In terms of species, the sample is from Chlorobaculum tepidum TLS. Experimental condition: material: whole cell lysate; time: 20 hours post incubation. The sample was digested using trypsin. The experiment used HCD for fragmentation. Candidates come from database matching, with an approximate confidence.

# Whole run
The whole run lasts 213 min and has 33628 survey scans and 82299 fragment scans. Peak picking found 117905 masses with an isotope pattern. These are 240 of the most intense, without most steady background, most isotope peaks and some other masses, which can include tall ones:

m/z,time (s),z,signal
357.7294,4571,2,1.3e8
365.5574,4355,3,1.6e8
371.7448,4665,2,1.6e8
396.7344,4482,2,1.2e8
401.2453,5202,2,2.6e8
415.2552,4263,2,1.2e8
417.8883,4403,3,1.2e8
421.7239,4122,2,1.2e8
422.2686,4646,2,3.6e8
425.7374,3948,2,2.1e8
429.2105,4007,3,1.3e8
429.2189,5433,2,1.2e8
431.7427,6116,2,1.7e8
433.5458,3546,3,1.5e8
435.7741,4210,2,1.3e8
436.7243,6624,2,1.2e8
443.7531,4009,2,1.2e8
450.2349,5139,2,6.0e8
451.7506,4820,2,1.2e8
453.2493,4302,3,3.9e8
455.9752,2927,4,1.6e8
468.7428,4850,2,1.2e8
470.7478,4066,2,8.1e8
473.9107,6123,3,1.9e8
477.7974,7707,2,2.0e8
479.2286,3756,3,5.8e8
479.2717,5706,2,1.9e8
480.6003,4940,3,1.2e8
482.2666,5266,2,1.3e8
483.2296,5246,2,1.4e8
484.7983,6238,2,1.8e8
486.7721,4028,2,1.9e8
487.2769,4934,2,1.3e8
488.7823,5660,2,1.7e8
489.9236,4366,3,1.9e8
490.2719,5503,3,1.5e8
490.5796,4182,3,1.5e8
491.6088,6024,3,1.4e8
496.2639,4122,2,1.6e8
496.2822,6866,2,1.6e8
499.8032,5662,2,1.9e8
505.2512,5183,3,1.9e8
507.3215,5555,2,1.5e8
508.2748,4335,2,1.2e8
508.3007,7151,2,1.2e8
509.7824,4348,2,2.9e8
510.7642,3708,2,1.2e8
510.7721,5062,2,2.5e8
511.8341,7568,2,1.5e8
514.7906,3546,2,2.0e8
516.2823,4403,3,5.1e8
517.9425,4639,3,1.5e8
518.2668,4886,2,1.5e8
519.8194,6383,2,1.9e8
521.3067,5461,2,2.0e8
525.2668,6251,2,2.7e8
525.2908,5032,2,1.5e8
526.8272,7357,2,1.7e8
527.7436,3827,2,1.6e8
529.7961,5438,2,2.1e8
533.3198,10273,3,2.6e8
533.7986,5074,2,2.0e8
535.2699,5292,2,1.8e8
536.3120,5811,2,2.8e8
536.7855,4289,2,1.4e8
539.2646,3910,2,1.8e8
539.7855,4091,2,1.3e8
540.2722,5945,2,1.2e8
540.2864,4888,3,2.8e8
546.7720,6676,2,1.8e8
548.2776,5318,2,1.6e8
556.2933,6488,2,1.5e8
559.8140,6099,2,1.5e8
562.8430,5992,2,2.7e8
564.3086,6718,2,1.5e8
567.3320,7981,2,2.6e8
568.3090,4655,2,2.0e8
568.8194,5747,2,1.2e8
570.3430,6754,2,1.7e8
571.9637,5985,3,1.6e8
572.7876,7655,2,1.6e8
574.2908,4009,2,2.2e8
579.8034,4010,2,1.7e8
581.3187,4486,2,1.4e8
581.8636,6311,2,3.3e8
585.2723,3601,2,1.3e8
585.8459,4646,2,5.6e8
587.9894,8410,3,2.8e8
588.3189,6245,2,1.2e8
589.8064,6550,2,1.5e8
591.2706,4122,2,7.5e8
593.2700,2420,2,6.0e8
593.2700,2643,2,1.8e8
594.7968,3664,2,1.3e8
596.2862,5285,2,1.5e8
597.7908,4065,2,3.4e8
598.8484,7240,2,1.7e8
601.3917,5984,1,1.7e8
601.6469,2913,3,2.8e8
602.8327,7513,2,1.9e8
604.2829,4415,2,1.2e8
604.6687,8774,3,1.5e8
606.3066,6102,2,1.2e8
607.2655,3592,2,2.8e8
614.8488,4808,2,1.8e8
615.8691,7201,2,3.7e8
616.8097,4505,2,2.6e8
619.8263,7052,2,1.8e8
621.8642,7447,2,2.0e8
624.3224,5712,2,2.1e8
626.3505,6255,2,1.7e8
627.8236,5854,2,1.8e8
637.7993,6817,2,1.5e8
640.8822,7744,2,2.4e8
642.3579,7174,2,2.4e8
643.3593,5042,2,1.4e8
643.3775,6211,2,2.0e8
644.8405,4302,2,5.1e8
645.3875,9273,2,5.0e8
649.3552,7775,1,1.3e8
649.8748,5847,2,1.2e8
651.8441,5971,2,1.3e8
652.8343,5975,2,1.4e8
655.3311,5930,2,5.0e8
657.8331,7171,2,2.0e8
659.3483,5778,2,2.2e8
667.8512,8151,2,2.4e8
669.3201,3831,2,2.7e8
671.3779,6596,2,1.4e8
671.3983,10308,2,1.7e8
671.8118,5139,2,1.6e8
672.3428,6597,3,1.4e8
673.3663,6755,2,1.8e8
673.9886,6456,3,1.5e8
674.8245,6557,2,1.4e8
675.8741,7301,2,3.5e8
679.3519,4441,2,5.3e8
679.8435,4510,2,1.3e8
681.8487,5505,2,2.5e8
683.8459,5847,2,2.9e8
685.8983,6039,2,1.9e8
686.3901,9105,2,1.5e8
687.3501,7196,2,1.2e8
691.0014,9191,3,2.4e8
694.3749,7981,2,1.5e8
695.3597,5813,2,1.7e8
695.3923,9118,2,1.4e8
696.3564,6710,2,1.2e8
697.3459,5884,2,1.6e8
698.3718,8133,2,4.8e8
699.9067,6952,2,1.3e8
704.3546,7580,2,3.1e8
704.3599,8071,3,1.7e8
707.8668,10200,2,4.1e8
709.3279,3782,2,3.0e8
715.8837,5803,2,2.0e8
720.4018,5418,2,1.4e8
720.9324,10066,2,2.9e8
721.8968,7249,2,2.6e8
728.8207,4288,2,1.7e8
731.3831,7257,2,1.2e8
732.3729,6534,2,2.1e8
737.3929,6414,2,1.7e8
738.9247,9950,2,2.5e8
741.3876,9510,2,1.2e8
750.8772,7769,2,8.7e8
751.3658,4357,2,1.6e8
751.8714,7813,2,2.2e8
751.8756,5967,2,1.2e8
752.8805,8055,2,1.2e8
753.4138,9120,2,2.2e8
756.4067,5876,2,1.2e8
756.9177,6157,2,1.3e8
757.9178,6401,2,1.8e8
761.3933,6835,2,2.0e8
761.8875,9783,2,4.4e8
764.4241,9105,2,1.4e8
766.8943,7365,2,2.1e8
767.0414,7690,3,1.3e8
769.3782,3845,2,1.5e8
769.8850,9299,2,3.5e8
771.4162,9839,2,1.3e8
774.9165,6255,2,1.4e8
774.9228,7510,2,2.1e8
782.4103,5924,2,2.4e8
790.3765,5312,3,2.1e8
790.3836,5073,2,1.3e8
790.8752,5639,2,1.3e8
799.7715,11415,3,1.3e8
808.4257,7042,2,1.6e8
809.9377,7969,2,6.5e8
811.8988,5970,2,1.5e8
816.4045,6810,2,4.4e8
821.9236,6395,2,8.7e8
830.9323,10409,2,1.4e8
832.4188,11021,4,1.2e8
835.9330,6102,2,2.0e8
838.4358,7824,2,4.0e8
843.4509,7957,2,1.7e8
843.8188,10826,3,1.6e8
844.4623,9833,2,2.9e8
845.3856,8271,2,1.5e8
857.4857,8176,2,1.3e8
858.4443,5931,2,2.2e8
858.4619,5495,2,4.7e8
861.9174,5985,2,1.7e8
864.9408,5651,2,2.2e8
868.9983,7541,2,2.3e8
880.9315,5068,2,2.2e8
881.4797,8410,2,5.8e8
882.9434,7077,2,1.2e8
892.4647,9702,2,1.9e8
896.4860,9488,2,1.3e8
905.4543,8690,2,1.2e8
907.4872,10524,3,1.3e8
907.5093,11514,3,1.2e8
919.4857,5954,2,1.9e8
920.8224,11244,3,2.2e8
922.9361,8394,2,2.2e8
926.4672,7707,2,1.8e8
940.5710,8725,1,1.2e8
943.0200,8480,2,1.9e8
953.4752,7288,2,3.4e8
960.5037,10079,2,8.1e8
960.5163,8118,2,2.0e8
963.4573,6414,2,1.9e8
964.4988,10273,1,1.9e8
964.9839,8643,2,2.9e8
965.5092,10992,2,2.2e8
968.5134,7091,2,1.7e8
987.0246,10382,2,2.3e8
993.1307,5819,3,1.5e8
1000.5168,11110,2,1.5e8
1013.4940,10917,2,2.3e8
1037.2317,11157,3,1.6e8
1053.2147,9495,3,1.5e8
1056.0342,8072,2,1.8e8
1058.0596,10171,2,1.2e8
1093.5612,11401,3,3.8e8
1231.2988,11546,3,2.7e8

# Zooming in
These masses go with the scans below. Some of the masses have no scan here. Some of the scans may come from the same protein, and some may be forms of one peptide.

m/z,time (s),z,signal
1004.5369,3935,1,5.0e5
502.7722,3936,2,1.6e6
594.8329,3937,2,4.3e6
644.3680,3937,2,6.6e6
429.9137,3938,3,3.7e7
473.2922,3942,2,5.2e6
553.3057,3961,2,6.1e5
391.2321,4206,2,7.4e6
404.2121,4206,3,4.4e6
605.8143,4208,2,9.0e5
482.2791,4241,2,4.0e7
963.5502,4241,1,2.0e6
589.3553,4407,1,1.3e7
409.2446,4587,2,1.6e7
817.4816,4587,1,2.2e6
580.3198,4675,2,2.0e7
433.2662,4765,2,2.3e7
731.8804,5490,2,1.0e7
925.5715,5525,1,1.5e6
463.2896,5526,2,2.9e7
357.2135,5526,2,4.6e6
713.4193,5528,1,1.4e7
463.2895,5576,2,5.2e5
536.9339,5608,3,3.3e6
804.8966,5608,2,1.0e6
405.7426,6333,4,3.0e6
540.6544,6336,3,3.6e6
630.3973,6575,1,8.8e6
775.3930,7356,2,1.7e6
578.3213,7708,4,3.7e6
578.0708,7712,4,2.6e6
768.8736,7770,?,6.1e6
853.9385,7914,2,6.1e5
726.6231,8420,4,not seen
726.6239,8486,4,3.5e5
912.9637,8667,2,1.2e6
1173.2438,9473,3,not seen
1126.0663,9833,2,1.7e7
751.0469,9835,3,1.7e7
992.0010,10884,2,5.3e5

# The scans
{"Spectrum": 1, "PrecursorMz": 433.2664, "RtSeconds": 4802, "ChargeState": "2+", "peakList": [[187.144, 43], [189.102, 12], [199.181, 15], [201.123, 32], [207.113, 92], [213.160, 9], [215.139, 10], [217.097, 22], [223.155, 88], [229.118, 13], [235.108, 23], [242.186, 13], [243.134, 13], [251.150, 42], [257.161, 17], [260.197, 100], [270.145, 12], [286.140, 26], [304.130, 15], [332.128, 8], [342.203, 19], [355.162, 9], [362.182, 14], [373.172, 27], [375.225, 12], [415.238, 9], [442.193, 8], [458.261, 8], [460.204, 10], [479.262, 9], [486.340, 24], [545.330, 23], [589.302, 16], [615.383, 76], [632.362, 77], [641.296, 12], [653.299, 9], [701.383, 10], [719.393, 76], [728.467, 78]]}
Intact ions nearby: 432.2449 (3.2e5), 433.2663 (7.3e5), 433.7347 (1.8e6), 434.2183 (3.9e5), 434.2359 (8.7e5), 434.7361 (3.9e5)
Peak identities: 486.34 y4, 615.38 y5, 728.47 y6, 251.15 b2, 479.26 b4, 257.16 y2-NH3, 362.18 b3-H2O, 223.16 a2, 342.20 int. LEV
Proposed peptides:
* HLEVIVR | confident
Another precursor seems to contribute: FSSIGDLK, charge 2, m/z 433.73; its peaks: 235.11 b2, 260.20 y2, 375.23 y3, 545.33 y5, 632.36 y6, 719.39 y7

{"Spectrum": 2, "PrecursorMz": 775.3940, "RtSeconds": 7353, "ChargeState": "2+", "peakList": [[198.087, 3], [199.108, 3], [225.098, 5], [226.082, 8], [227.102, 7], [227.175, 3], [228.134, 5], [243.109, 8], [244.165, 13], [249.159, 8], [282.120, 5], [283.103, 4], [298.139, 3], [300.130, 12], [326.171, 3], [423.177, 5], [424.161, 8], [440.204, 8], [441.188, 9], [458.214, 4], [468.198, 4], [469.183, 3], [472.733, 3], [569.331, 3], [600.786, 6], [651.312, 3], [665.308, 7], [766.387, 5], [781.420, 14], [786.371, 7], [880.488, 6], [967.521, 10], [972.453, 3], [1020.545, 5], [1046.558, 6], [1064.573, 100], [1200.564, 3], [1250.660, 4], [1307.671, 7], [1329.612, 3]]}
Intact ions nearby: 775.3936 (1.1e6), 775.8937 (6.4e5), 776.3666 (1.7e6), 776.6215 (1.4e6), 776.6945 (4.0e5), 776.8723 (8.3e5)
Peak identities: 781.42 y7, 880.49 y8, 967.52 y9, 1064.57 y10, 1250.66 y11, 1307.67 y12, 243.11 b2, 300.13 b3, 1046.56 y10-H2O, 225.10 b2-H2O, 226.08 b2-NH3, 282.12 b3-H2O, 283.10 b3-NH3, 468.20 b4-H2O, 469.18 b4-NH3, 766.39 precursor-H2O 2+
Proposed peptides:
* QNGWPSVGTTFTVR | fairly confident
Another precursor seems to contribute: LYEGTRDHLDEIELAPEVPK, charge 3, m/z 775.40; its peaks: 244.17 y2, 569.33 y5, 972.45 b8, 1200.56 b10, 1329.61 b11

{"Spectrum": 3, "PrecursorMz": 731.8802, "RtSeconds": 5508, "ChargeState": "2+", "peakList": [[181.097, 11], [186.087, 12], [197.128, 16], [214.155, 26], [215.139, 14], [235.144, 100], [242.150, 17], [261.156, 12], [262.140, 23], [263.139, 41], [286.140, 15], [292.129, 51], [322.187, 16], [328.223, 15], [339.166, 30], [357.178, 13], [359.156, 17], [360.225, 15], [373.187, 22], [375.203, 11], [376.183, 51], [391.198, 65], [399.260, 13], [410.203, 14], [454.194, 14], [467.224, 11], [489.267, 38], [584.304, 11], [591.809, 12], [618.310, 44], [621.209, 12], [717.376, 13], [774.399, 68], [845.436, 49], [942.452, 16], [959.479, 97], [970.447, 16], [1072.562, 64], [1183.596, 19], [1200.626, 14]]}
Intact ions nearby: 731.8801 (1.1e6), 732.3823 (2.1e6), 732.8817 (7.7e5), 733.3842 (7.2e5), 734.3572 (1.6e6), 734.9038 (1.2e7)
Peak identities: 262.14 y2, 376.18 y3, 489.27 y4, 618.31 y5, 717.38 y6, 774.40 y7, 959.48 y9, 1072.56 y10, 1200.63 y11, 263.14 b2, 391.20 b3, 359.16 y3-NH3, 942.45 y9-NH3, 591.81 y11-H2O 2+, 373.19 b3-H2O, 235.14 a2, 186.09 int. NA, 214.16 int. QI-CO, 242.15 int. QI, 286.14 int. GVE, 292.13 int. YQ, 339.17 int. EIN-H2O, 357.18 int. EIN
Proposed peptides:
* VYQINAGVEINDK | confident

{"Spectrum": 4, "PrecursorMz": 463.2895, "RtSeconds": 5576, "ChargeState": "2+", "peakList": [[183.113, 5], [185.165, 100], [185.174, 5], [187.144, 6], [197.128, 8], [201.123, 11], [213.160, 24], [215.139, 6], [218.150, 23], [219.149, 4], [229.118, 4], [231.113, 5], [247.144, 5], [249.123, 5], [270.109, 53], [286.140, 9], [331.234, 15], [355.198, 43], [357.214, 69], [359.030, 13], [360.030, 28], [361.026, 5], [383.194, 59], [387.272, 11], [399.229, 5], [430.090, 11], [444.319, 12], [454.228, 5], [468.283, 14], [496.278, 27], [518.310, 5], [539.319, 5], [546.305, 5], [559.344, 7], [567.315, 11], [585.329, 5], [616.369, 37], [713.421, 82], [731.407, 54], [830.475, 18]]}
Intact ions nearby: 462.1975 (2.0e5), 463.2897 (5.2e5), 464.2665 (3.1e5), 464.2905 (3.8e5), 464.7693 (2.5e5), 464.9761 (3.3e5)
Peak identities: 218.15 y2, 331.23 y3, 444.32 y4, 559.34 y5, 616.37 y6, 713.42 y7, 357.21 y7 2+, 213.16 b2, 201.12 y2-NH3, 185.17 a2, 197.13 int. VP, 229.12 int. DI, 270.11 int. PGD, 286.14 int. GDI, 383.19 int. PGDI, 496.28 int. PGDII, 567.32 int. PGDIIA
Proposed peptides:
* IVPGDIIAK | confident

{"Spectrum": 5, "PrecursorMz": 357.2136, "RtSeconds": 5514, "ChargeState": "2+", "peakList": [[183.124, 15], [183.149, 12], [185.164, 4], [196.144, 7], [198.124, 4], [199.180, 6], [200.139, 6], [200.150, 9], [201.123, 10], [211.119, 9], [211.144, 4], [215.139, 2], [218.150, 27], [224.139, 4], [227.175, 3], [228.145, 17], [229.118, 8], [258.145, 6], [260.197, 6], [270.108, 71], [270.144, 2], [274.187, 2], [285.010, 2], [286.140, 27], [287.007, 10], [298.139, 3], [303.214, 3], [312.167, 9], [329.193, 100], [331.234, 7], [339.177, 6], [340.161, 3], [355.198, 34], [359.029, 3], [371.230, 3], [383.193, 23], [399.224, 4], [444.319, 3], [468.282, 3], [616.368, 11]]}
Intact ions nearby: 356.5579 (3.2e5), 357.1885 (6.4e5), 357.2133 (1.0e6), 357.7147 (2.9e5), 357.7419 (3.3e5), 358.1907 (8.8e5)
Compared with scan 4, this peptide measures about 212.15 Da lighter. Shared peaks include that scan's y2, y3, y4 and y6.
Peak identities: 218.15 y2, 331.23 y3, 444.32 y4, 616.37 y6, 270.11 b3, 383.19 b4, 200.14 y2-H2O, 201.12 y2-NH3, 355.20 a4, 286.14 int. GDI, 399.22 int. GDII
Proposed peptides:
* PGDIIAK | fairly confident

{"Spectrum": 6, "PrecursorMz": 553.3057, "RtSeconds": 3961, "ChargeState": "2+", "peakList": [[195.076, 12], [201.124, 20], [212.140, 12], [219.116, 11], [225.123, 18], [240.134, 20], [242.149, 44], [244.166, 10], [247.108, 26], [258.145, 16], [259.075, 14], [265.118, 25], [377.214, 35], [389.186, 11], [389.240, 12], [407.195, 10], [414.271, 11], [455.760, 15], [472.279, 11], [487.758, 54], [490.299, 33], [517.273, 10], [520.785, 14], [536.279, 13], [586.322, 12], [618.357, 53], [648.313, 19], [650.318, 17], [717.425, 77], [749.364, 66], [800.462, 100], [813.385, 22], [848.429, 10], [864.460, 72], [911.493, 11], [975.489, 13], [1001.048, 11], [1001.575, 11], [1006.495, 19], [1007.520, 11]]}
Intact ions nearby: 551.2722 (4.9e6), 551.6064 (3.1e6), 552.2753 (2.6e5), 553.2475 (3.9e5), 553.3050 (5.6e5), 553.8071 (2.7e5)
Peak identities: 377.21 y3, 490.30 y4, 618.36 y5, 717.43 y6, 864.46 y7, 242.15 b2, 389.19 b3, 800.46 y7-CH4SO, 975.49 y8-NH3, 487.76 y8-H2O 2+, 225.12 b2-NH3
Proposed peptides:
* IQM(ox)VQITTR | confident

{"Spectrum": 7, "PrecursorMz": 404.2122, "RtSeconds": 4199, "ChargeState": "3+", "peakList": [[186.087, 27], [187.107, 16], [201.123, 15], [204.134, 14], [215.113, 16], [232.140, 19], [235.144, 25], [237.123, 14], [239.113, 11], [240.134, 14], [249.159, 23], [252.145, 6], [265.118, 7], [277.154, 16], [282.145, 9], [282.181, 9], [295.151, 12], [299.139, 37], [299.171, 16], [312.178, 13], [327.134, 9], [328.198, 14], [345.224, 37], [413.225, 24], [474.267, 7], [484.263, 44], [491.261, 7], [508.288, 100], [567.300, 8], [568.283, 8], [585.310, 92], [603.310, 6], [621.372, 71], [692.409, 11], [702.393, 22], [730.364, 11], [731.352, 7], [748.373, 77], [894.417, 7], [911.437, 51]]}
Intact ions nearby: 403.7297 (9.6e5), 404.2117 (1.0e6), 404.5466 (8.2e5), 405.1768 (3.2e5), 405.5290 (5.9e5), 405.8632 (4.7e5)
Peak identities: 312.18 y2, 413.23 y3, 484.26 y4, 585.31 y5, 748.37 y6, 911.44 y7, 201.12 b2, 295.15 y2-NH3, 567.30 y5-H2O, 568.28 y5-NH3, 730.36 y6-H2O, 731.35 y6-NH3, 894.42 y7-NH3, 282.18 b3-H2O, 187.11 int. SV, 237.12 int. YT-CO, 239.11 int. TH, 265.12 int. YT, 299.14 int. YY-CO, 327.13 int. YY
Proposed peptides:
* LSVYYTATHR | confident
Another precursor seems to contribute: NALYLGR, charge 2, m/z 403.73; its peaks: 186.09 b2, 232.14 y2, 299.17 b3, 345.22 y3, 508.29 y4, 621.37 y5, 692.41 y6

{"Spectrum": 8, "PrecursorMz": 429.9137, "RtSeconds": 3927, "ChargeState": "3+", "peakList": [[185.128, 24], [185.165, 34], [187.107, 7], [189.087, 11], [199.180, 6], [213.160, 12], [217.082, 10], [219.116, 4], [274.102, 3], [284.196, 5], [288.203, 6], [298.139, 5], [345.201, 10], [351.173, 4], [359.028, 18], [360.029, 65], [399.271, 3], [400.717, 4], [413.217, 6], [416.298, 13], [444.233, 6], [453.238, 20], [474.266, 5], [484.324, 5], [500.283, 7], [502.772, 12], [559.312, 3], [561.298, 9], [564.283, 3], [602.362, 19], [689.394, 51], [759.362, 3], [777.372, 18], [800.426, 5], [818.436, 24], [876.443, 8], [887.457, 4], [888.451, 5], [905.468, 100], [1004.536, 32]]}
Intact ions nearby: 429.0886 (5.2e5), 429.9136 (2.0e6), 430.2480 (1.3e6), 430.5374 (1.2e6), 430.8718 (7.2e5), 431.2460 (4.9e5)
Peak identities: 416.30 y3, 602.36 y5, 689.39 y6, 345.20 y6 2+, 818.44 y7, 905.47 y8, 453.24 y8 2+, 1004.54 y9, 502.77 y9 2+, 559.31 y10 2+, 284.20 b3, 399.27 y3-NH3, 800.43 y7-H2O, 400.72 y7-H2O 2+, 887.46 y8-H2O, 444.23 y8-H2O 2+, 185.13 int. AI, 185.17 int. IV-CO, 187.11 int. VS, 189.09 int. SE-CO, 213.16 int. IV, 217.08 int. SE, 274.10 int. ESG
Proposed peptides:
* VAIVSESGEIRK | confident

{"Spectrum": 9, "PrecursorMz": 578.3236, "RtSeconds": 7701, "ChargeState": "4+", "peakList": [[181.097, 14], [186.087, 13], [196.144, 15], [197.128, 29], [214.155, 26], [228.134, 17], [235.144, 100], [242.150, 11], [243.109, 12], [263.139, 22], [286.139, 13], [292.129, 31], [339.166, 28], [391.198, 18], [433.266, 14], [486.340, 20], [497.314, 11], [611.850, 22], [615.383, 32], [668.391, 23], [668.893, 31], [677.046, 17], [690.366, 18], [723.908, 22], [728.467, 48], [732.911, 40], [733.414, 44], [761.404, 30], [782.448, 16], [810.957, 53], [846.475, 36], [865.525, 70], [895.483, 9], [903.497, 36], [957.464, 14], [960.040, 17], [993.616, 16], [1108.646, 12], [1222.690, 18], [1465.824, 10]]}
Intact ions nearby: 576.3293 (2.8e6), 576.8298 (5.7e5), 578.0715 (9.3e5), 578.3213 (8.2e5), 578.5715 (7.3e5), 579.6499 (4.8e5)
Peak identities: 486.34 y4, 615.38 y5, 728.47 y6, 865.53 y7, 433.27 y7 2+, 993.62 y8, 497.31 y8 2+, 1108.65 y9, 1222.69 y10, 611.85 y10 2+, 668.39 y11 2+, 732.91 y12 2+, 782.45 y13 2+, 810.96 y14 2+, 846.48 y15 2+, 903.50 y16 2+, 960.04 y17 2+, 263.14 b2, 391.20 b3, 723.91 y12-H2O 2+, 957.46 b9-NH3, 235.14 a2, 186.09 int. NA, 214.16 int. QI-CO, 228.13 int. IN, 242.15 int. QI, 243.11 int. NAG, 286.14 int. GVE, 292.13 int. YQ, 668.89 y11 2+ M+1, 733.41 y12 2+ M+1
Proposed peptides:
* VYQINAGVEINDKHLEVIVR picked at isotope +1 | confident

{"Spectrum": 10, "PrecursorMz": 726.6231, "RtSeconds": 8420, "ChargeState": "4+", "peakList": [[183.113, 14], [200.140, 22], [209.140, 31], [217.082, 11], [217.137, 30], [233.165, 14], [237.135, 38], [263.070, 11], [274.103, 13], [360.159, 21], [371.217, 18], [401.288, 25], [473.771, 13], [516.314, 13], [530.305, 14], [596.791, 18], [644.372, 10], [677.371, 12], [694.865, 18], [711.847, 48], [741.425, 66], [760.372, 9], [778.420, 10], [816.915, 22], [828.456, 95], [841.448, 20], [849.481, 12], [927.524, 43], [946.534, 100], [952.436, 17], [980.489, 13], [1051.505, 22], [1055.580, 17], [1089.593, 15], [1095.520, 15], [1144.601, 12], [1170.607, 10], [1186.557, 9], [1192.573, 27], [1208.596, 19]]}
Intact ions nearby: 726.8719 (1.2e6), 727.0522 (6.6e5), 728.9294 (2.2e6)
Peak identities: 401.29 y3, 516.31 y4, 644.37 y5, 741.43 y6, 371.22 y6 2+, 828.46 y7, 927.52 y8, 1055.58 y10, 1170.61 y11, 237.14 b2, 952.44 b9, 1051.51 b10, 711.85 b14 2+, 760.37 b15 2+, 816.92 b16 2+, 209.14 a2, 200.14 int. KA, 217.08 int. TD, 274.10 int. TDG
Proposed peptides:
* HVLATEGDEVKAGDPLTDGAVSPQDILR | confident

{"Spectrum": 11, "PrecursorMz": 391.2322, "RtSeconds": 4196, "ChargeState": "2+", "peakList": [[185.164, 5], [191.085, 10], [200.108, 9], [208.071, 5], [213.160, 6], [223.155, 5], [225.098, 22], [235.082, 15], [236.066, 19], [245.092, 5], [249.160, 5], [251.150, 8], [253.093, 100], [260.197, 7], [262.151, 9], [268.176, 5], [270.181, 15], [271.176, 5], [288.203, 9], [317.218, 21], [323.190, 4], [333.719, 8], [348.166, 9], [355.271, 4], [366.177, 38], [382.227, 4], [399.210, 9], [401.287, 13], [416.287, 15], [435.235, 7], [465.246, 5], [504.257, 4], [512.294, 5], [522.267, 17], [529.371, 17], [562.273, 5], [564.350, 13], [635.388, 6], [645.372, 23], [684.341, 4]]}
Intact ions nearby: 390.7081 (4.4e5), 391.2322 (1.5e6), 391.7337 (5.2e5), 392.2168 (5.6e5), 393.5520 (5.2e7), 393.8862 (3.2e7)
Peak identities: 260.20 y2, 317.22 y3, 416.29 y4, 529.37 y5, 333.72 y6 2+, 253.09 b2, 366.18 b3, 465.25 b4, 522.27 b5, 235.08 b2-H2O, 348.17 b3-H2O, 504.26 b5-H2O, 225.10 a2, 382.23 precursor-H2O 2+, 185.16 int. LV-CO, 213.16 int. LV, 223.16 int. HL-CO, 251.15 int. HL, 270.18 int. LVG
Proposed peptides:
* DHLVGLK | confident

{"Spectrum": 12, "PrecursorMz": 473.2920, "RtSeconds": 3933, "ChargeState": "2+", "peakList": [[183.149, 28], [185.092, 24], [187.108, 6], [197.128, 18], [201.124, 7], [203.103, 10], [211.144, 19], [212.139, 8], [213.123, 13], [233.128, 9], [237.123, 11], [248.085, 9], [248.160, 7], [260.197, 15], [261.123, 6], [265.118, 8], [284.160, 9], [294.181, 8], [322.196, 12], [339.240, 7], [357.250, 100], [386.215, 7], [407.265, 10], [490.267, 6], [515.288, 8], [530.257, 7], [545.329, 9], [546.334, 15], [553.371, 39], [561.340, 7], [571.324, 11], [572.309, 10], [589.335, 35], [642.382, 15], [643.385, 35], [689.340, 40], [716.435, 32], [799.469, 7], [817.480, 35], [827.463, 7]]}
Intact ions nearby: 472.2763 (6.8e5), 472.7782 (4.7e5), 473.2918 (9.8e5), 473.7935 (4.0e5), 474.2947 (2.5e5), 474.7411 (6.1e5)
Peak identities: 260.20 y2, 357.25 y3, 553.37 y5, 716.44 y6, 817.48 y7, 490.27 b4, 589.34 b5, 799.47 b7, 339.24 y3-H2O, 212.14 b2-H2O, 213.12 b2-NH3, 237.12 b4-NH3 2+, 571.32 b5-H2O, 572.31 b5-NH3, 561.34 a5, 183.15 int. PI-CO, 197.13 int. PV, 211.14 int. PI, 233.13 int. YP-CO, 261.12 int. YP, 265.12 int. TY, 294.18 int. PVP, 407.27 int. PVPI
Proposed peptides:
* KTYPVPIK | confident

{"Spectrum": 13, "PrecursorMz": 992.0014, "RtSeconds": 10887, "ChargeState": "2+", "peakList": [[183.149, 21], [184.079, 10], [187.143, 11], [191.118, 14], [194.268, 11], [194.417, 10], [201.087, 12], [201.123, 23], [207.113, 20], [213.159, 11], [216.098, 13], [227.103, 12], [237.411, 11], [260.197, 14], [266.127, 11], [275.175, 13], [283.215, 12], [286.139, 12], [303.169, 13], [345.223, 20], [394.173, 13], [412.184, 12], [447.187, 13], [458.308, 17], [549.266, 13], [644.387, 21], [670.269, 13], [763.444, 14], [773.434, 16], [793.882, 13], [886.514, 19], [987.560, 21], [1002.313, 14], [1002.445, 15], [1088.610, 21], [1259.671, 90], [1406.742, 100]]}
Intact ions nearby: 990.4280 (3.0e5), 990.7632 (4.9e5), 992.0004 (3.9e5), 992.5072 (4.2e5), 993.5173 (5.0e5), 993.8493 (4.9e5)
Peak identities: 345.22 y3, 458.31 y4, 644.39 y5, 773.43 y6, 886.51 y7, 987.56 y8, 1088.61 y9, 1259.67 y11, 1406.74 y12, 207.11 a2, 216.10 int. NT, 286.14 int. DGL
Proposed peptides:
* FSGDGLFGNTTLEWLGIR | confident

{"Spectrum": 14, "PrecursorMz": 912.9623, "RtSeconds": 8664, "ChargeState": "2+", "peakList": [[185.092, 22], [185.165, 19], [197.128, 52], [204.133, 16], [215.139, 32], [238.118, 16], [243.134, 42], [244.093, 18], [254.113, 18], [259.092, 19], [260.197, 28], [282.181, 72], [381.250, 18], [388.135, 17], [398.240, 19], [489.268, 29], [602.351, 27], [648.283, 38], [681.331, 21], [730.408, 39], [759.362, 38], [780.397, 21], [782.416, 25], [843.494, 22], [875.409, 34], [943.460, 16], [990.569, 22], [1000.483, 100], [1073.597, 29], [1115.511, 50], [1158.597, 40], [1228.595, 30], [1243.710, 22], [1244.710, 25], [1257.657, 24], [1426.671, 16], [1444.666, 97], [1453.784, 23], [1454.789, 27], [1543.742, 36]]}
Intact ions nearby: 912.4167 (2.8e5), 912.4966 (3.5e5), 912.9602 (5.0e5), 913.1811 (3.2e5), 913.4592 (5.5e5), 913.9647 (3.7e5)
Peak identities: 681.33 y6, 780.40 y7, 943.46 y8, 1000.48 y9, 1115.51 y10, 1228.60 y11, 1444.67 y13, 1543.74 y14, 282.18 b3, 381.25 b4, 1426.67 y13-H2O
Proposed peptides:
* PAIVSEIDGYVSFGSQR | confident

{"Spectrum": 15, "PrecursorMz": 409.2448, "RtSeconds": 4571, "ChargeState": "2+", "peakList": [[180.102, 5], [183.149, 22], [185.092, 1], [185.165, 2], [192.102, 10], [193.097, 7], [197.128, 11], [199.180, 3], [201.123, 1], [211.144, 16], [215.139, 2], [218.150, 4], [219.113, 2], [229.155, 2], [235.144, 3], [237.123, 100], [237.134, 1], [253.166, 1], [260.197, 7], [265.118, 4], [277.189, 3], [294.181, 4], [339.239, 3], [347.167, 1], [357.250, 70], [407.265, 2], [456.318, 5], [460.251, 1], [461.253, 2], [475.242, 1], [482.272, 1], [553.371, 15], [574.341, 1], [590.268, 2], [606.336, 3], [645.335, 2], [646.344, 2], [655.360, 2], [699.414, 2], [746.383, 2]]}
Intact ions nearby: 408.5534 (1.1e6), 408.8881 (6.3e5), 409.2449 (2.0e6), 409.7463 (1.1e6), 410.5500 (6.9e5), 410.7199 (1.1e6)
Compared with scan 12, the neutral mass is about 128.09 Da lighter. Recurring here: that scan's y2, y3 and y5.
Peak identities: 260.20 y2, 357.25 y3, 456.32 y4, 553.37 y5, 277.19 y5 2+, 265.12 b2, 339.24 y3-H2O, 699.41 y6-NH3, 237.12 a2, 183.15 int. PI-CO, 197.13 int. PV, 211.14 int. PI, 294.18 int. PVP, 407.27 int. PVPI
Proposed peptides:
* TYPVPIK | fairly confident

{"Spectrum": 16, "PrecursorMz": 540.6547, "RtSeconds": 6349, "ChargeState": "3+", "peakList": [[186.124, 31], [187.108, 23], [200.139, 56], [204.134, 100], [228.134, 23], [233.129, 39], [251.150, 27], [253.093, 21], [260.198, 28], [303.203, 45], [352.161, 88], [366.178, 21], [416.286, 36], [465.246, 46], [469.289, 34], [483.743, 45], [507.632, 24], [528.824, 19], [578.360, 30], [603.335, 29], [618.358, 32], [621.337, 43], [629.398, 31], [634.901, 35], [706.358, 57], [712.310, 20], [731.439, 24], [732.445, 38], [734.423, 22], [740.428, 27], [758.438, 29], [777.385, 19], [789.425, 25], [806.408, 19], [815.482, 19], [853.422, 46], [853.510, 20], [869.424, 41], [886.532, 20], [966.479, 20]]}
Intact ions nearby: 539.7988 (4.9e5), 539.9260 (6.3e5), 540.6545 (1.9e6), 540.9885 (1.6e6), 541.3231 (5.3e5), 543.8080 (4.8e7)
Peak identities: 204.13 y2, 303.20 y3, 416.29 y4, 629.40 y6, 758.44 y7, 886.53 y8, 528.82 y10 2+, 578.36 y11 2+, 634.90 y12 2+, 469.29 y13 3+, 507.63 y14 3+, 352.16 b3, 465.25 b4, 233.13 b4 2+, 621.34 b6, 734.42 b7, 186.12 y2-H2O, 740.43 y7-H2O, 187.11 a2, 251.15 int. HL, 253.09 int. DH, 366.18 int. DHL
Proposed peptides:
* VDHLVGLKENVIVGK | confident

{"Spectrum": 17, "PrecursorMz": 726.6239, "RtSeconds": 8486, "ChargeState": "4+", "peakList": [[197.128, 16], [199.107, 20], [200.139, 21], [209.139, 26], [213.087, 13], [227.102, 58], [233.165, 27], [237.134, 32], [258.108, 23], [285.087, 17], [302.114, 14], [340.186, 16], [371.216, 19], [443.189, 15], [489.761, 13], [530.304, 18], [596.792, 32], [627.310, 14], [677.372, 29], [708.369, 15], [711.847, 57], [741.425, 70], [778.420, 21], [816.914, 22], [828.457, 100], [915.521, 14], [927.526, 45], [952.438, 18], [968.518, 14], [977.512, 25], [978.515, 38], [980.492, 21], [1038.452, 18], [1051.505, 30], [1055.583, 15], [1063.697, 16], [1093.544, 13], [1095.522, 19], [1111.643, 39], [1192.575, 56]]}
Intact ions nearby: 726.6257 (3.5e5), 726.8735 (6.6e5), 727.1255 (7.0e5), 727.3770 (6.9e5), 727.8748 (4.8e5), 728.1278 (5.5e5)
Same precursor as scan 10. The peaks in common include that scan's b10, b14 2+, b16 2+, y6, y6 2+, y7, y8 and y10.
Peak identities: 741.43 y6, 371.22 y6 2+, 828.46 y7, 927.53 y8, 1055.58 y10, 237.13 b2, 708.37 b7, 952.44 b9, 1051.51 b10, 711.85 b14 2+, 816.91 b16 2+, 209.14 a2, 200.14 int. KA, 213.09 int. DP
Proposed peptides:
* HVLATEGDEVKAGDPLTDGAVSPQDILR | fairly confident

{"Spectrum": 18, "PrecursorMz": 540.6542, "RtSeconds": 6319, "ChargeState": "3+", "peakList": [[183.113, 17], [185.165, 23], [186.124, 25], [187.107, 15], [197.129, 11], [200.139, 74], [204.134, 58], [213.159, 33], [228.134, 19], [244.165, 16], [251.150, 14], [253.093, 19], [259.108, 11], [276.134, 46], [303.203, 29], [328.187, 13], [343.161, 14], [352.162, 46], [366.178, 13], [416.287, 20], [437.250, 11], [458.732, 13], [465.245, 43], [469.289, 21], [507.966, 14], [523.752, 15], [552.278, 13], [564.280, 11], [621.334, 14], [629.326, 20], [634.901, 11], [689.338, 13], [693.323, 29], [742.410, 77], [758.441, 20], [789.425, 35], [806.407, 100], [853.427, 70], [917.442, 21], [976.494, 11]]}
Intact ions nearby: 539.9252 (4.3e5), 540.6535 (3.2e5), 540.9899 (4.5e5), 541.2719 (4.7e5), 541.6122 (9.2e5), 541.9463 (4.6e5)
Same precursor as scan 16. The peaks in common include scan 16's b4, b6, y2, y3, y4, y7, y12 2+ and y13 3+.
Peak identities: 204.13 y2, 303.20 y3, 416.29 y4, 758.44 y7, 634.90 y12 2+, 469.29 y13 3+, 352.16 b3, 465.25 b4, 621.33 b6, 186.12 y2-H2O, 187.11 a2, 437.25 a4, 343.16 int. ENV, 366.18 int. DHL
Proposed peptides:
* VDHLVGLKENVIVGK | confident

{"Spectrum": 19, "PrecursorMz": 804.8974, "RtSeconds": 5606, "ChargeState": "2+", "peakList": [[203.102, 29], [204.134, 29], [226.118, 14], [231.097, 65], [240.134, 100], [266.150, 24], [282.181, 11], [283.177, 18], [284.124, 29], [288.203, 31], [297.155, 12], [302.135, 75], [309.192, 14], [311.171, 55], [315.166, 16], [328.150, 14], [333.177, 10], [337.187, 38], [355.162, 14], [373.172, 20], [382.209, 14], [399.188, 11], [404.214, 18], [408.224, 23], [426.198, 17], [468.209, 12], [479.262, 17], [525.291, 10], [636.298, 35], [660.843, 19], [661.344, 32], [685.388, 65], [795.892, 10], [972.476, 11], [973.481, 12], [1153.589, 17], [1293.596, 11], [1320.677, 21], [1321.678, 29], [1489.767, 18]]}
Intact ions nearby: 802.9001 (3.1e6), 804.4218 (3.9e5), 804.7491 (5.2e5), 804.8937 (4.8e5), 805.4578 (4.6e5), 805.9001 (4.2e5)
Peak identities: 288.20 y2, 525.29 y8 2+, 302.14 b3, 284.12 b3-H2O, 399.19 b7-H2O 2+, 795.89 precursor-H2O 2+
Proposed peptides:
* ATEEEVREFTEIR | fairly confident

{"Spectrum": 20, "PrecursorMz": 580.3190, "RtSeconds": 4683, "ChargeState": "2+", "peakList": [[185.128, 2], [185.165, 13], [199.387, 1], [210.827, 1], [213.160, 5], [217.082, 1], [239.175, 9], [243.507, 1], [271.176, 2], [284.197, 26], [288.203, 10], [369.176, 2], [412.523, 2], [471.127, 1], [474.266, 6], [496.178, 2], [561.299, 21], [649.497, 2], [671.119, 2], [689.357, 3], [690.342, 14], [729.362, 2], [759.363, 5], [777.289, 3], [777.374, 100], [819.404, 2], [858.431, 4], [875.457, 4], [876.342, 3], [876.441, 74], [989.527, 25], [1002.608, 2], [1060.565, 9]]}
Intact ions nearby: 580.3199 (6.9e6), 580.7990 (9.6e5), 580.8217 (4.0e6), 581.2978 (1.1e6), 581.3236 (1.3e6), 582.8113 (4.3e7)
Compared with scan 8, the neutral mass is about 128.10 Da lighter. The peaks in common include scan 8's b3. Shifted by that mass: that scan's y3 to 288.20 (y2 here), y5 to 474.27 (y4 here), y6 to 561.30 (y5 here), y7 to 690.34 (y6 here), y8 to 777.37 (y7 here).
Peak identities: 288.20 y2, 474.27 y4, 561.30 y5, 690.34 y6, 777.37 y7, 876.44 y8, 989.53 y9, 1060.57 y10, 284.20 b3, 271.18 y2-NH3, 759.36 y7-H2O, 858.43 y8-H2O, 185.13 int. AI, 185.17 int. IV-CO, 213.16 int. IV, 217.08 int. SE
Proposed peptides:
* VAIVSESGEIR | confident

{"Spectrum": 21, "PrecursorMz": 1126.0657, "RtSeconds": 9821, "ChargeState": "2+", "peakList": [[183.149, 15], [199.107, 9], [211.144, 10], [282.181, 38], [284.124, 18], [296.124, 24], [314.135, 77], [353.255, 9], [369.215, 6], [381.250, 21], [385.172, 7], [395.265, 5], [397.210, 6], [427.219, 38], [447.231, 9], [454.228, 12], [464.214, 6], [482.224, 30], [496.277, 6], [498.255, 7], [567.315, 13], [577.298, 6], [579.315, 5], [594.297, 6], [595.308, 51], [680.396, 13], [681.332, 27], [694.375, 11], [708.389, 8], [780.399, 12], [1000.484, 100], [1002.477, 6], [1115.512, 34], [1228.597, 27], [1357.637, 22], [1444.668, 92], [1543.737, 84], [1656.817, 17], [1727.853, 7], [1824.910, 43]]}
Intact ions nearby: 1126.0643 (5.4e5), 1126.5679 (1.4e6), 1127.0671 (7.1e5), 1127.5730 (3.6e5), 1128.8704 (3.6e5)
Relative to scan 14, this peptide measures about 426.21 Da heavier. Shared peaks include scan 14's y6, y7, y9, y10, y11, y13 and y14. Shifted by that mass: that scan's b3 to 708.39 (b7 here).
Peak identities: 447.23 y4, 594.30 y5, 681.33 y6, 780.40 y7, 1000.48 y9, 1115.51 y10, 1228.60 y11, 1357.64 y12, 1444.67 y13, 1543.74 y14, 1656.82 y15, 1727.85 y16, 1824.91 y17, 211.14 b2, 427.22 b4, 595.31 b6, 708.39 b7, 577.30 b6-H2O, 183.15 a2, 567.32 a6, 680.40 a7, 199.11 int. PT, 282.18 int. PAI, 284.12 int. DPA, 296.12 int. PTD-H2O, 314.14 int. PTD, 381.25 int. PAIV, 385.17 int. TDPA, 397.21 int. DPAI, 482.22 int. PTDPA
Proposed peptides:
* IPTDPAIVSEIDGYVSFGSQR | confident

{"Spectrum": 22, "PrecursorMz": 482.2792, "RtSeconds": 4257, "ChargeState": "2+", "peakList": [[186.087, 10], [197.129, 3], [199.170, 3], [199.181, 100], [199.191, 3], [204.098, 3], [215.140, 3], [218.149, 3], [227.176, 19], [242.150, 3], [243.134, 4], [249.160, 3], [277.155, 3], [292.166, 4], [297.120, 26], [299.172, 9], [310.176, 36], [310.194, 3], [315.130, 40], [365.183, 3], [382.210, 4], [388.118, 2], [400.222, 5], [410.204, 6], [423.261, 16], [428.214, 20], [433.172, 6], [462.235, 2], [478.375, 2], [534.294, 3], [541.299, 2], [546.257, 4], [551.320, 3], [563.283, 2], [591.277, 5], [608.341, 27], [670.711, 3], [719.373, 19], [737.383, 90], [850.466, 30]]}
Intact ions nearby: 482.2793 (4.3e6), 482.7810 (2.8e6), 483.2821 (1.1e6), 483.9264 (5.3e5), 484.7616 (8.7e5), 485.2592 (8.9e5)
Peak identities: 310.18 y2, 423.26 y3, 551.32 y4, 608.34 y5, 737.38 y6, 850.47 y7, 227.18 b2, 541.30 b5, 292.17 y2-H2O, 534.29 y4-NH3, 719.37 y6-H2O, 199.18 a2, 186.09 int. GQ, 215.14 int. IE-CO, 242.15 int. QL, 243.13 int. IE, 249.16 int. LY-CO, 277.16 int. LY, 297.12 int. EGQ-H2O, 299.17 int. GQL, 315.13 int. EGQ, 428.21 int. IEGQ, 462.24 int. GQLY
Proposed peptides:
* IIEGQLYK | confident

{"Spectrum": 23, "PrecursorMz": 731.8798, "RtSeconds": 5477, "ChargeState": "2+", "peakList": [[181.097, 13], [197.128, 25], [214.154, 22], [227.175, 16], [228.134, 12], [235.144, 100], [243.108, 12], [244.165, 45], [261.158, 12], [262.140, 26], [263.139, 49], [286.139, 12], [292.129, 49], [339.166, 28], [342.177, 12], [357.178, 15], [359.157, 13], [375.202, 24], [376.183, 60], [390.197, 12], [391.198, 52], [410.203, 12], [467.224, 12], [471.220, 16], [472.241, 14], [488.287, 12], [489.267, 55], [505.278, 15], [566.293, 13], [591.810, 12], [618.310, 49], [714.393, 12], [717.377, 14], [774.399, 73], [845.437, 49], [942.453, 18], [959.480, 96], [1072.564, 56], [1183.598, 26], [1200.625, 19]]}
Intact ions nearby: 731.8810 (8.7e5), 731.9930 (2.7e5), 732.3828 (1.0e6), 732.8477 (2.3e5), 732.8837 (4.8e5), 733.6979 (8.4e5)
The same precursor as scan 3. Shared peaks include scan 3's y3, y4, y5, y6, y7, y9, y10 and y11.
Peak identities: 262.14 y2, 376.18 y3, 489.27 y4, 618.31 y5, 717.38 y6, 774.40 y7, 959.48 y9, 1072.56 y10, 1200.63 y11, 263.14 b2, 391.20 b3, 359.16 y3-NH3, 472.24 y4-NH3, 942.45 y9-NH3, 591.81 y11-H2O 2+, 235.14 a2, 228.13 int. IN, 243.11 int. NAG, 286.14 int. GVE, 292.13 int. YQ, 339.17 int. EIN-H2O, 342.18 int. NAGV, 357.18 int. EIN
Proposed peptides:
* VYQINAGVEINDK | confident

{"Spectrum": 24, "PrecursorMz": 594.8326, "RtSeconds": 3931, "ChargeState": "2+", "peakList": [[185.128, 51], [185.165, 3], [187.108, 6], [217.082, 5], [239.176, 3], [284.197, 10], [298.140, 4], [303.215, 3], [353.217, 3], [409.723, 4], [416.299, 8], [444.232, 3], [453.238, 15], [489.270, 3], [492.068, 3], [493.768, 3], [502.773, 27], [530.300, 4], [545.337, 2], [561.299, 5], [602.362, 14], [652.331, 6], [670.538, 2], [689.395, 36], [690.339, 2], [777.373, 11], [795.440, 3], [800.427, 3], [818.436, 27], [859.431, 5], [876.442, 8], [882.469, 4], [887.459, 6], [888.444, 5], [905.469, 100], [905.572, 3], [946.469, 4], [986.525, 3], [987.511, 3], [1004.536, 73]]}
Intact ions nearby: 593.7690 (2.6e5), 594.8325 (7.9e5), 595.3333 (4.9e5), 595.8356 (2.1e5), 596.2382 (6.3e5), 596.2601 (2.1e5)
Against scan 8, this peptide measures about 99.07 Da lighter. The two peak together, so the shorter may have broken off the longer in the ion source. The peaks in common include that scan's y3, y5, y6, y7, y8, y8 2+, y9 and y9 2+. Moved by the same mass: scan 8's b3 to 185.13 (b2 here).
Peak identities: 303.22 y2, 416.30 y3, 545.34 y4, 602.36 y5, 689.40 y6, 818.44 y7, 409.72 y7 2+, 905.47 y8, 453.24 y8 2+, 1004.54 y9, 502.77 y9 2+, 185.13 b2, 284.20 b3, 800.43 y7-H2O, 887.46 y8-H2O, 888.44 y8-NH3, 444.23 y8-H2O 2+, 986.53 y9-H2O, 987.51 y9-NH3, 493.77 y9-H2O 2+, 353.22 b4-H2O, 187.11 int. VS, 217.08 int. SE
Proposed peptides:
* AIVSESGEIRK | confident

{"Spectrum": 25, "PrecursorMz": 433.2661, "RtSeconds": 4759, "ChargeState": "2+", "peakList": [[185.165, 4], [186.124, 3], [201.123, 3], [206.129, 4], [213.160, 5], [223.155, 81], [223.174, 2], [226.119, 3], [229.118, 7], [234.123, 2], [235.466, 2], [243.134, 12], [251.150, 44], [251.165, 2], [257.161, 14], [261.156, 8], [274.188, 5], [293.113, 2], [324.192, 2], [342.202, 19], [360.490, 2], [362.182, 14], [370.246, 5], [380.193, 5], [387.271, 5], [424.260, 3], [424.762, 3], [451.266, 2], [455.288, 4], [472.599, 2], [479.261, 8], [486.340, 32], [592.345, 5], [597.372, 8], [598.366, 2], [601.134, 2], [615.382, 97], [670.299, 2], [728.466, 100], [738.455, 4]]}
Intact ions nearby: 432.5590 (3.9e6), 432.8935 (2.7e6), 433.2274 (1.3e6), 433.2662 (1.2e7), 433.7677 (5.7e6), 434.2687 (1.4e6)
Same precursor as scan 1. Recurring here: scan 1's b2, b4, y4, y5 and y6.
Peak identities: 274.19 y2, 387.27 y3, 486.34 y4, 615.38 y5, 728.47 y6, 251.15 b2, 380.19 b3, 479.26 b4, 592.35 b5, 257.16 y2-NH3, 370.25 y3-NH3, 597.37 y5-H2O, 362.18 b3-H2O, 223.16 a2, 451.27 a4, 424.26 precursor-H2O 2+, 185.17 int. VI-CO, 201.12 int. EV-CO, 213.16 int. VI, 229.12 int. EV, 243.13 int. LE, 324.19 int. LEV-H2O, 342.20 int. LEV, 455.29 int. LEVI
Proposed peptides:
* HLEVIVR | confident

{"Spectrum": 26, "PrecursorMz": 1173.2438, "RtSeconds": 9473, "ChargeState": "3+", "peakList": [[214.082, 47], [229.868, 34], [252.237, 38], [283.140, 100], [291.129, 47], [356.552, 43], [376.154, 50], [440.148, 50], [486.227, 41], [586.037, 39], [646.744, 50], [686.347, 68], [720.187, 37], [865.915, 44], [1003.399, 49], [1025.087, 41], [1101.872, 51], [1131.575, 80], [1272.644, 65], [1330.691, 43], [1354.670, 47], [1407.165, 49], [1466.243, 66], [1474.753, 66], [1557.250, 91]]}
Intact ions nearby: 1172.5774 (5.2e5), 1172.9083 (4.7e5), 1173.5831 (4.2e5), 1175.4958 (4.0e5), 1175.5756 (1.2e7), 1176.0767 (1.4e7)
Peak identities: no ion series assigned
Proposed peptides: no confident match

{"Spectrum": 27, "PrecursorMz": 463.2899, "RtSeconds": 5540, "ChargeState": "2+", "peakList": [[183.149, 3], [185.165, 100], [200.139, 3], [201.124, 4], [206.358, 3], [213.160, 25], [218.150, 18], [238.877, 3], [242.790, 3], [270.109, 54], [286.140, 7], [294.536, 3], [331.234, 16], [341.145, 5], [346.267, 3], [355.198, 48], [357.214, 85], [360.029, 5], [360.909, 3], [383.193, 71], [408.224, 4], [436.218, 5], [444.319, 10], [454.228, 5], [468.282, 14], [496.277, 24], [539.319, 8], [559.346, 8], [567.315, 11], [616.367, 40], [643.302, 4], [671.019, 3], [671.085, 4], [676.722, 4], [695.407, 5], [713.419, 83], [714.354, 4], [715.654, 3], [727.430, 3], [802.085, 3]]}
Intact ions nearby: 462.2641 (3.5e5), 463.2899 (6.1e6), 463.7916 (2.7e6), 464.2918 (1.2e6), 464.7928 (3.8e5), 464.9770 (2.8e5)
The same precursor as scan 4. Shared peaks include that scan's b2, y2, y3, y4, y5, y6, y7 and y7 2+.
Peak identities: 218.15 y2, 331.23 y3, 444.32 y4, 559.35 y5, 616.37 y6, 713.42 y7, 357.21 y7 2+, 213.16 b2, 200.14 y2-H2O, 201.12 y2-NH3, 695.41 y7-H2O, 185.17 a2, 270.11 int. PGD, 286.14 int. GDI, 383.19 int. PGDI, 496.28 int. PGDII, 567.32 int. PGDIIA
Proposed peptides:
* IVPGDIIAK | confident

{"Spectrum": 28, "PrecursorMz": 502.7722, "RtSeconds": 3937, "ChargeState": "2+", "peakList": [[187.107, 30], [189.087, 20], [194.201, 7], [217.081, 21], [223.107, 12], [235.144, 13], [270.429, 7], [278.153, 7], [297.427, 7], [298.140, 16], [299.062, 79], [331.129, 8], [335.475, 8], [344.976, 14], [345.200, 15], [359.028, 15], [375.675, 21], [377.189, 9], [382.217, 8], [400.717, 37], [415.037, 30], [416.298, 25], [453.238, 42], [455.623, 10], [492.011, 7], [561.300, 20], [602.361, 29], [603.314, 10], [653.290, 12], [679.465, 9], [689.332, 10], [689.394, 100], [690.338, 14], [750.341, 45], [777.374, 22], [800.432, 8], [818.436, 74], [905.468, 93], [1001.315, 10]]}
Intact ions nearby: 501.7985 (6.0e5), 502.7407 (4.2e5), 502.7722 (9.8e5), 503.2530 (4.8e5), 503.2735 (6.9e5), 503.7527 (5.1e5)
Compared with scan 24, this peptide measures about 184.12 Da lighter. The two peak together, so the shorter may have broken off the longer in the ion source. Shared peaks include that scan's y3, y5, y6, y7, y8 and y8 2+.
Peak identities: 416.30 y3, 602.36 y5, 689.39 y6, 345.20 y6 2+, 818.44 y7, 905.47 y8, 453.24 y8 2+, 187.11 b2, 800.43 y7-H2O, 400.72 y7-H2O 2+, 298.14 b3-H2O, 189.09 int. SE-CO, 217.08 int. SE
Proposed peptides:
* VSESGEIRK | confident

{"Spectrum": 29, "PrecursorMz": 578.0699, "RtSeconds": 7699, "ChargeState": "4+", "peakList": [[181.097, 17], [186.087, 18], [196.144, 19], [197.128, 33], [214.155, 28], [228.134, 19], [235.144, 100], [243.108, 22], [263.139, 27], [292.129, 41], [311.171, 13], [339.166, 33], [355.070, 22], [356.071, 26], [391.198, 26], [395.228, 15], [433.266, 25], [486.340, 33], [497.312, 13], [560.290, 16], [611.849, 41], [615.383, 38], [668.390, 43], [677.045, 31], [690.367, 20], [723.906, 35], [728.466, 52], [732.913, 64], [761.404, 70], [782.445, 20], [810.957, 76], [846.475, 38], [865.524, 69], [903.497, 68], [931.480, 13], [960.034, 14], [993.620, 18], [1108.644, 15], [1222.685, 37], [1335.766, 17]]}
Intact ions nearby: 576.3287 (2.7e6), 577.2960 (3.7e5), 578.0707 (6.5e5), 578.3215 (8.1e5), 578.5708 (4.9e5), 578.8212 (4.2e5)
Relative to scan 3, the neutral mass is about 846.50 Da heavier. The peaks in common include scan 3's b2 and b3. Moved by the same mass: scan 3's y2 to 1108.64 (y9 here), y3 to 1222.69 (y10 here), y4 to 1335.77 (y11 here).
Peak identities: 486.34 y4, 615.38 y5, 728.47 y6, 865.52 y7, 433.27 y7 2+, 993.62 y8, 497.31 y8 2+, 1108.64 y9, 1222.69 y10, 611.85 y10 2+, 1335.77 y11, 668.39 y11 2+, 732.91 y12 2+, 782.45 y13 2+, 810.96 y14 2+, 846.48 y15 2+, 903.50 y16 2+, 960.03 y17 2+, 263.14 b2, 391.20 b3, 723.91 y12-H2O 2+, 235.14 a2, 186.09 int. NA, 228.13 int. IN, 243.11 int. NAG, 292.13 int. YQ
Proposed peptides:
* VYQINAGVEINDKHLEVIVR | confident

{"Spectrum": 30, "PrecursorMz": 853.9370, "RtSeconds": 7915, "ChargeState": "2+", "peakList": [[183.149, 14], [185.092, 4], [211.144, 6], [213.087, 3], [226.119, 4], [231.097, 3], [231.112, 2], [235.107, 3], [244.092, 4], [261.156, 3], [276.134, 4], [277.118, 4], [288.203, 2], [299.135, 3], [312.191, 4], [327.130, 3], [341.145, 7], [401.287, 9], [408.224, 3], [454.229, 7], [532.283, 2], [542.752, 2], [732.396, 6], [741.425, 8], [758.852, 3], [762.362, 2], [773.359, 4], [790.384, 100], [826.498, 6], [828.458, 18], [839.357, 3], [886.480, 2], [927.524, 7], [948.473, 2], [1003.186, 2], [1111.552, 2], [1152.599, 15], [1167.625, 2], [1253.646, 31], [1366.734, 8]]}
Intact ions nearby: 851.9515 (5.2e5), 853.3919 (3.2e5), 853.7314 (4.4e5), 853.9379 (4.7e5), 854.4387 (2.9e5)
Against scan 10, the neutral mass is about 1196.60 Da lighter. The peaks in common include scan 10's y3, y6, y7 and y8.
Peak identities: 288.20 y2, 401.29 y3, 741.43 y6, 828.46 y7, 927.52 y8, 1152.60 y11, 1253.65 y12, 1366.73 y13, 732.40 y14 2+, 244.09 b3, 341.15 b4, 454.23 b5, 312.19 int. PLT, 327.13 int. TD(-h2o)GA
Proposed peptides:
* AGDPLTD(-h2o)GAVSPQDILR | fairly confident

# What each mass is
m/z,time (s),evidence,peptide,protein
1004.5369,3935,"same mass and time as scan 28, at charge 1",VSESGEIRK,rpoC
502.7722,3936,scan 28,VSESGEIRK,rpoC
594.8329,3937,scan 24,AIVSESGEIRK,rpoC
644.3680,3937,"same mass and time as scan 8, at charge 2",VAIVSESGEIRK,rpoC
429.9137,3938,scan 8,VAIVSESGEIRK,rpoC
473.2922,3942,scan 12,KTYPVPIK,rpoC
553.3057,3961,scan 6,IQM(ox)VQITTR,PSP1 C-terminal domain-containing protein (Q8KDS6)
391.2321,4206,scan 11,DHLVGLK,rpoC
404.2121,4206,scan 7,LSVYYTATHR,PSP1 C-terminal domain-containing protein (Q8KDS6)
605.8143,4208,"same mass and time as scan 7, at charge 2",LSVYYTATHR,PSP1 C-terminal domain-containing protein (Q8KDS6)
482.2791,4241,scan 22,IIEGQLYK,rpoC
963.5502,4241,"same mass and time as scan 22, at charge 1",IIEGQLYK,rpoC
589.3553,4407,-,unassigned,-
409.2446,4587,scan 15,TYPVPIK,rpoC
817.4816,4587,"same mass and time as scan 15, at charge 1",TYPVPIK,rpoC
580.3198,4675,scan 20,VAIVSESGEIR,rpoC
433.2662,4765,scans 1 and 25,HLEVIVR,rpoC
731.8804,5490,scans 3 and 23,VYQINAGVEINDK,rpoC
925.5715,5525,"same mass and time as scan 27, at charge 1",IVPGDIIAK,rpoC
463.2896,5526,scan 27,IVPGDIIAK,rpoC
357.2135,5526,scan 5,PGDIIAK,rpoC
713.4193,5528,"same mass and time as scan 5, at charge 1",PGDIIAK,rpoC
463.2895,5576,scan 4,IVPGDIIAK,rpoC
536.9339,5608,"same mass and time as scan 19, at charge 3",ATEEEVREFTEIR,PSP1 C-terminal domain-containing protein (Q8KDS6)
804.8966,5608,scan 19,ATEEEVREFTEIR,PSP1 C-terminal domain-containing protein (Q8KDS6)
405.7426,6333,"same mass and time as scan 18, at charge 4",VDHLVGLKENVIVGK,rpoC
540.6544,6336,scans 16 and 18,VDHLVGLKENVIVGK,rpoC
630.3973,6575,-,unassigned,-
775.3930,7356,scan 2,QNGWPSVGTTFTVR,PSP1 C-terminal domain-containing protein (Q8KDS6)
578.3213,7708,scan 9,VYQINAGVEINDKHLEVIVR picked at isotope +1,rpoC
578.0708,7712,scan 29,VYQINAGVEINDKHLEVIVR,rpoC
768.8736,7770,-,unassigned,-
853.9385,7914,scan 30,AGDPLTD(-h2o)GAVSPQDILR,rpoC
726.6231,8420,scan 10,HVLATEGDEVKAGDPLTDGAVSPQDILR,rpoC
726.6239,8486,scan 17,HVLATEGDEVKAGDPLTDGAVSPQDILR,rpoC
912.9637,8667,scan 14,PAIVSEIDGYVSFGSQR,rpoC
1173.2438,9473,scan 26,unassigned,-
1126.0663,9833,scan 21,IPTDPAIVSEIDGYVSFGSQR,rpoC
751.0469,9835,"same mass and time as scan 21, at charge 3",IPTDPAIVSEIDGYVSFGSQR,rpoC
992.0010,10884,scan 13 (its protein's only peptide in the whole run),FSGDGLFGNTTLEWLGIR,"Membrane protein, putative (Q8KFU0) (rests on one peptide)"

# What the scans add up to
- Scans 1, 3, 4, 5, 8, 9, 10, 11, 12, 14, 15, 16, 17, 18, 20, 21, 22, 23, 24, 25, 27, 28, 29 and 30: 18 peptides of DNA-directed RNA polymerase subunit beta' (rpoC, Q8KG14). These scans cover residues 1143-1161, 1172-1180, 1207-1227, 1252-1279, 1297-1316, 1366-1373 and 1441-1455 of its 1490 residues.
- Scans 2, 6, 7 and 19: 4 peptides of PSP1 C-terminal domain-containing protein (CT0968, Q8KDS6). These scans cover residues 113-125, 160-169, 187-195 and 274-287 of its 333 residues.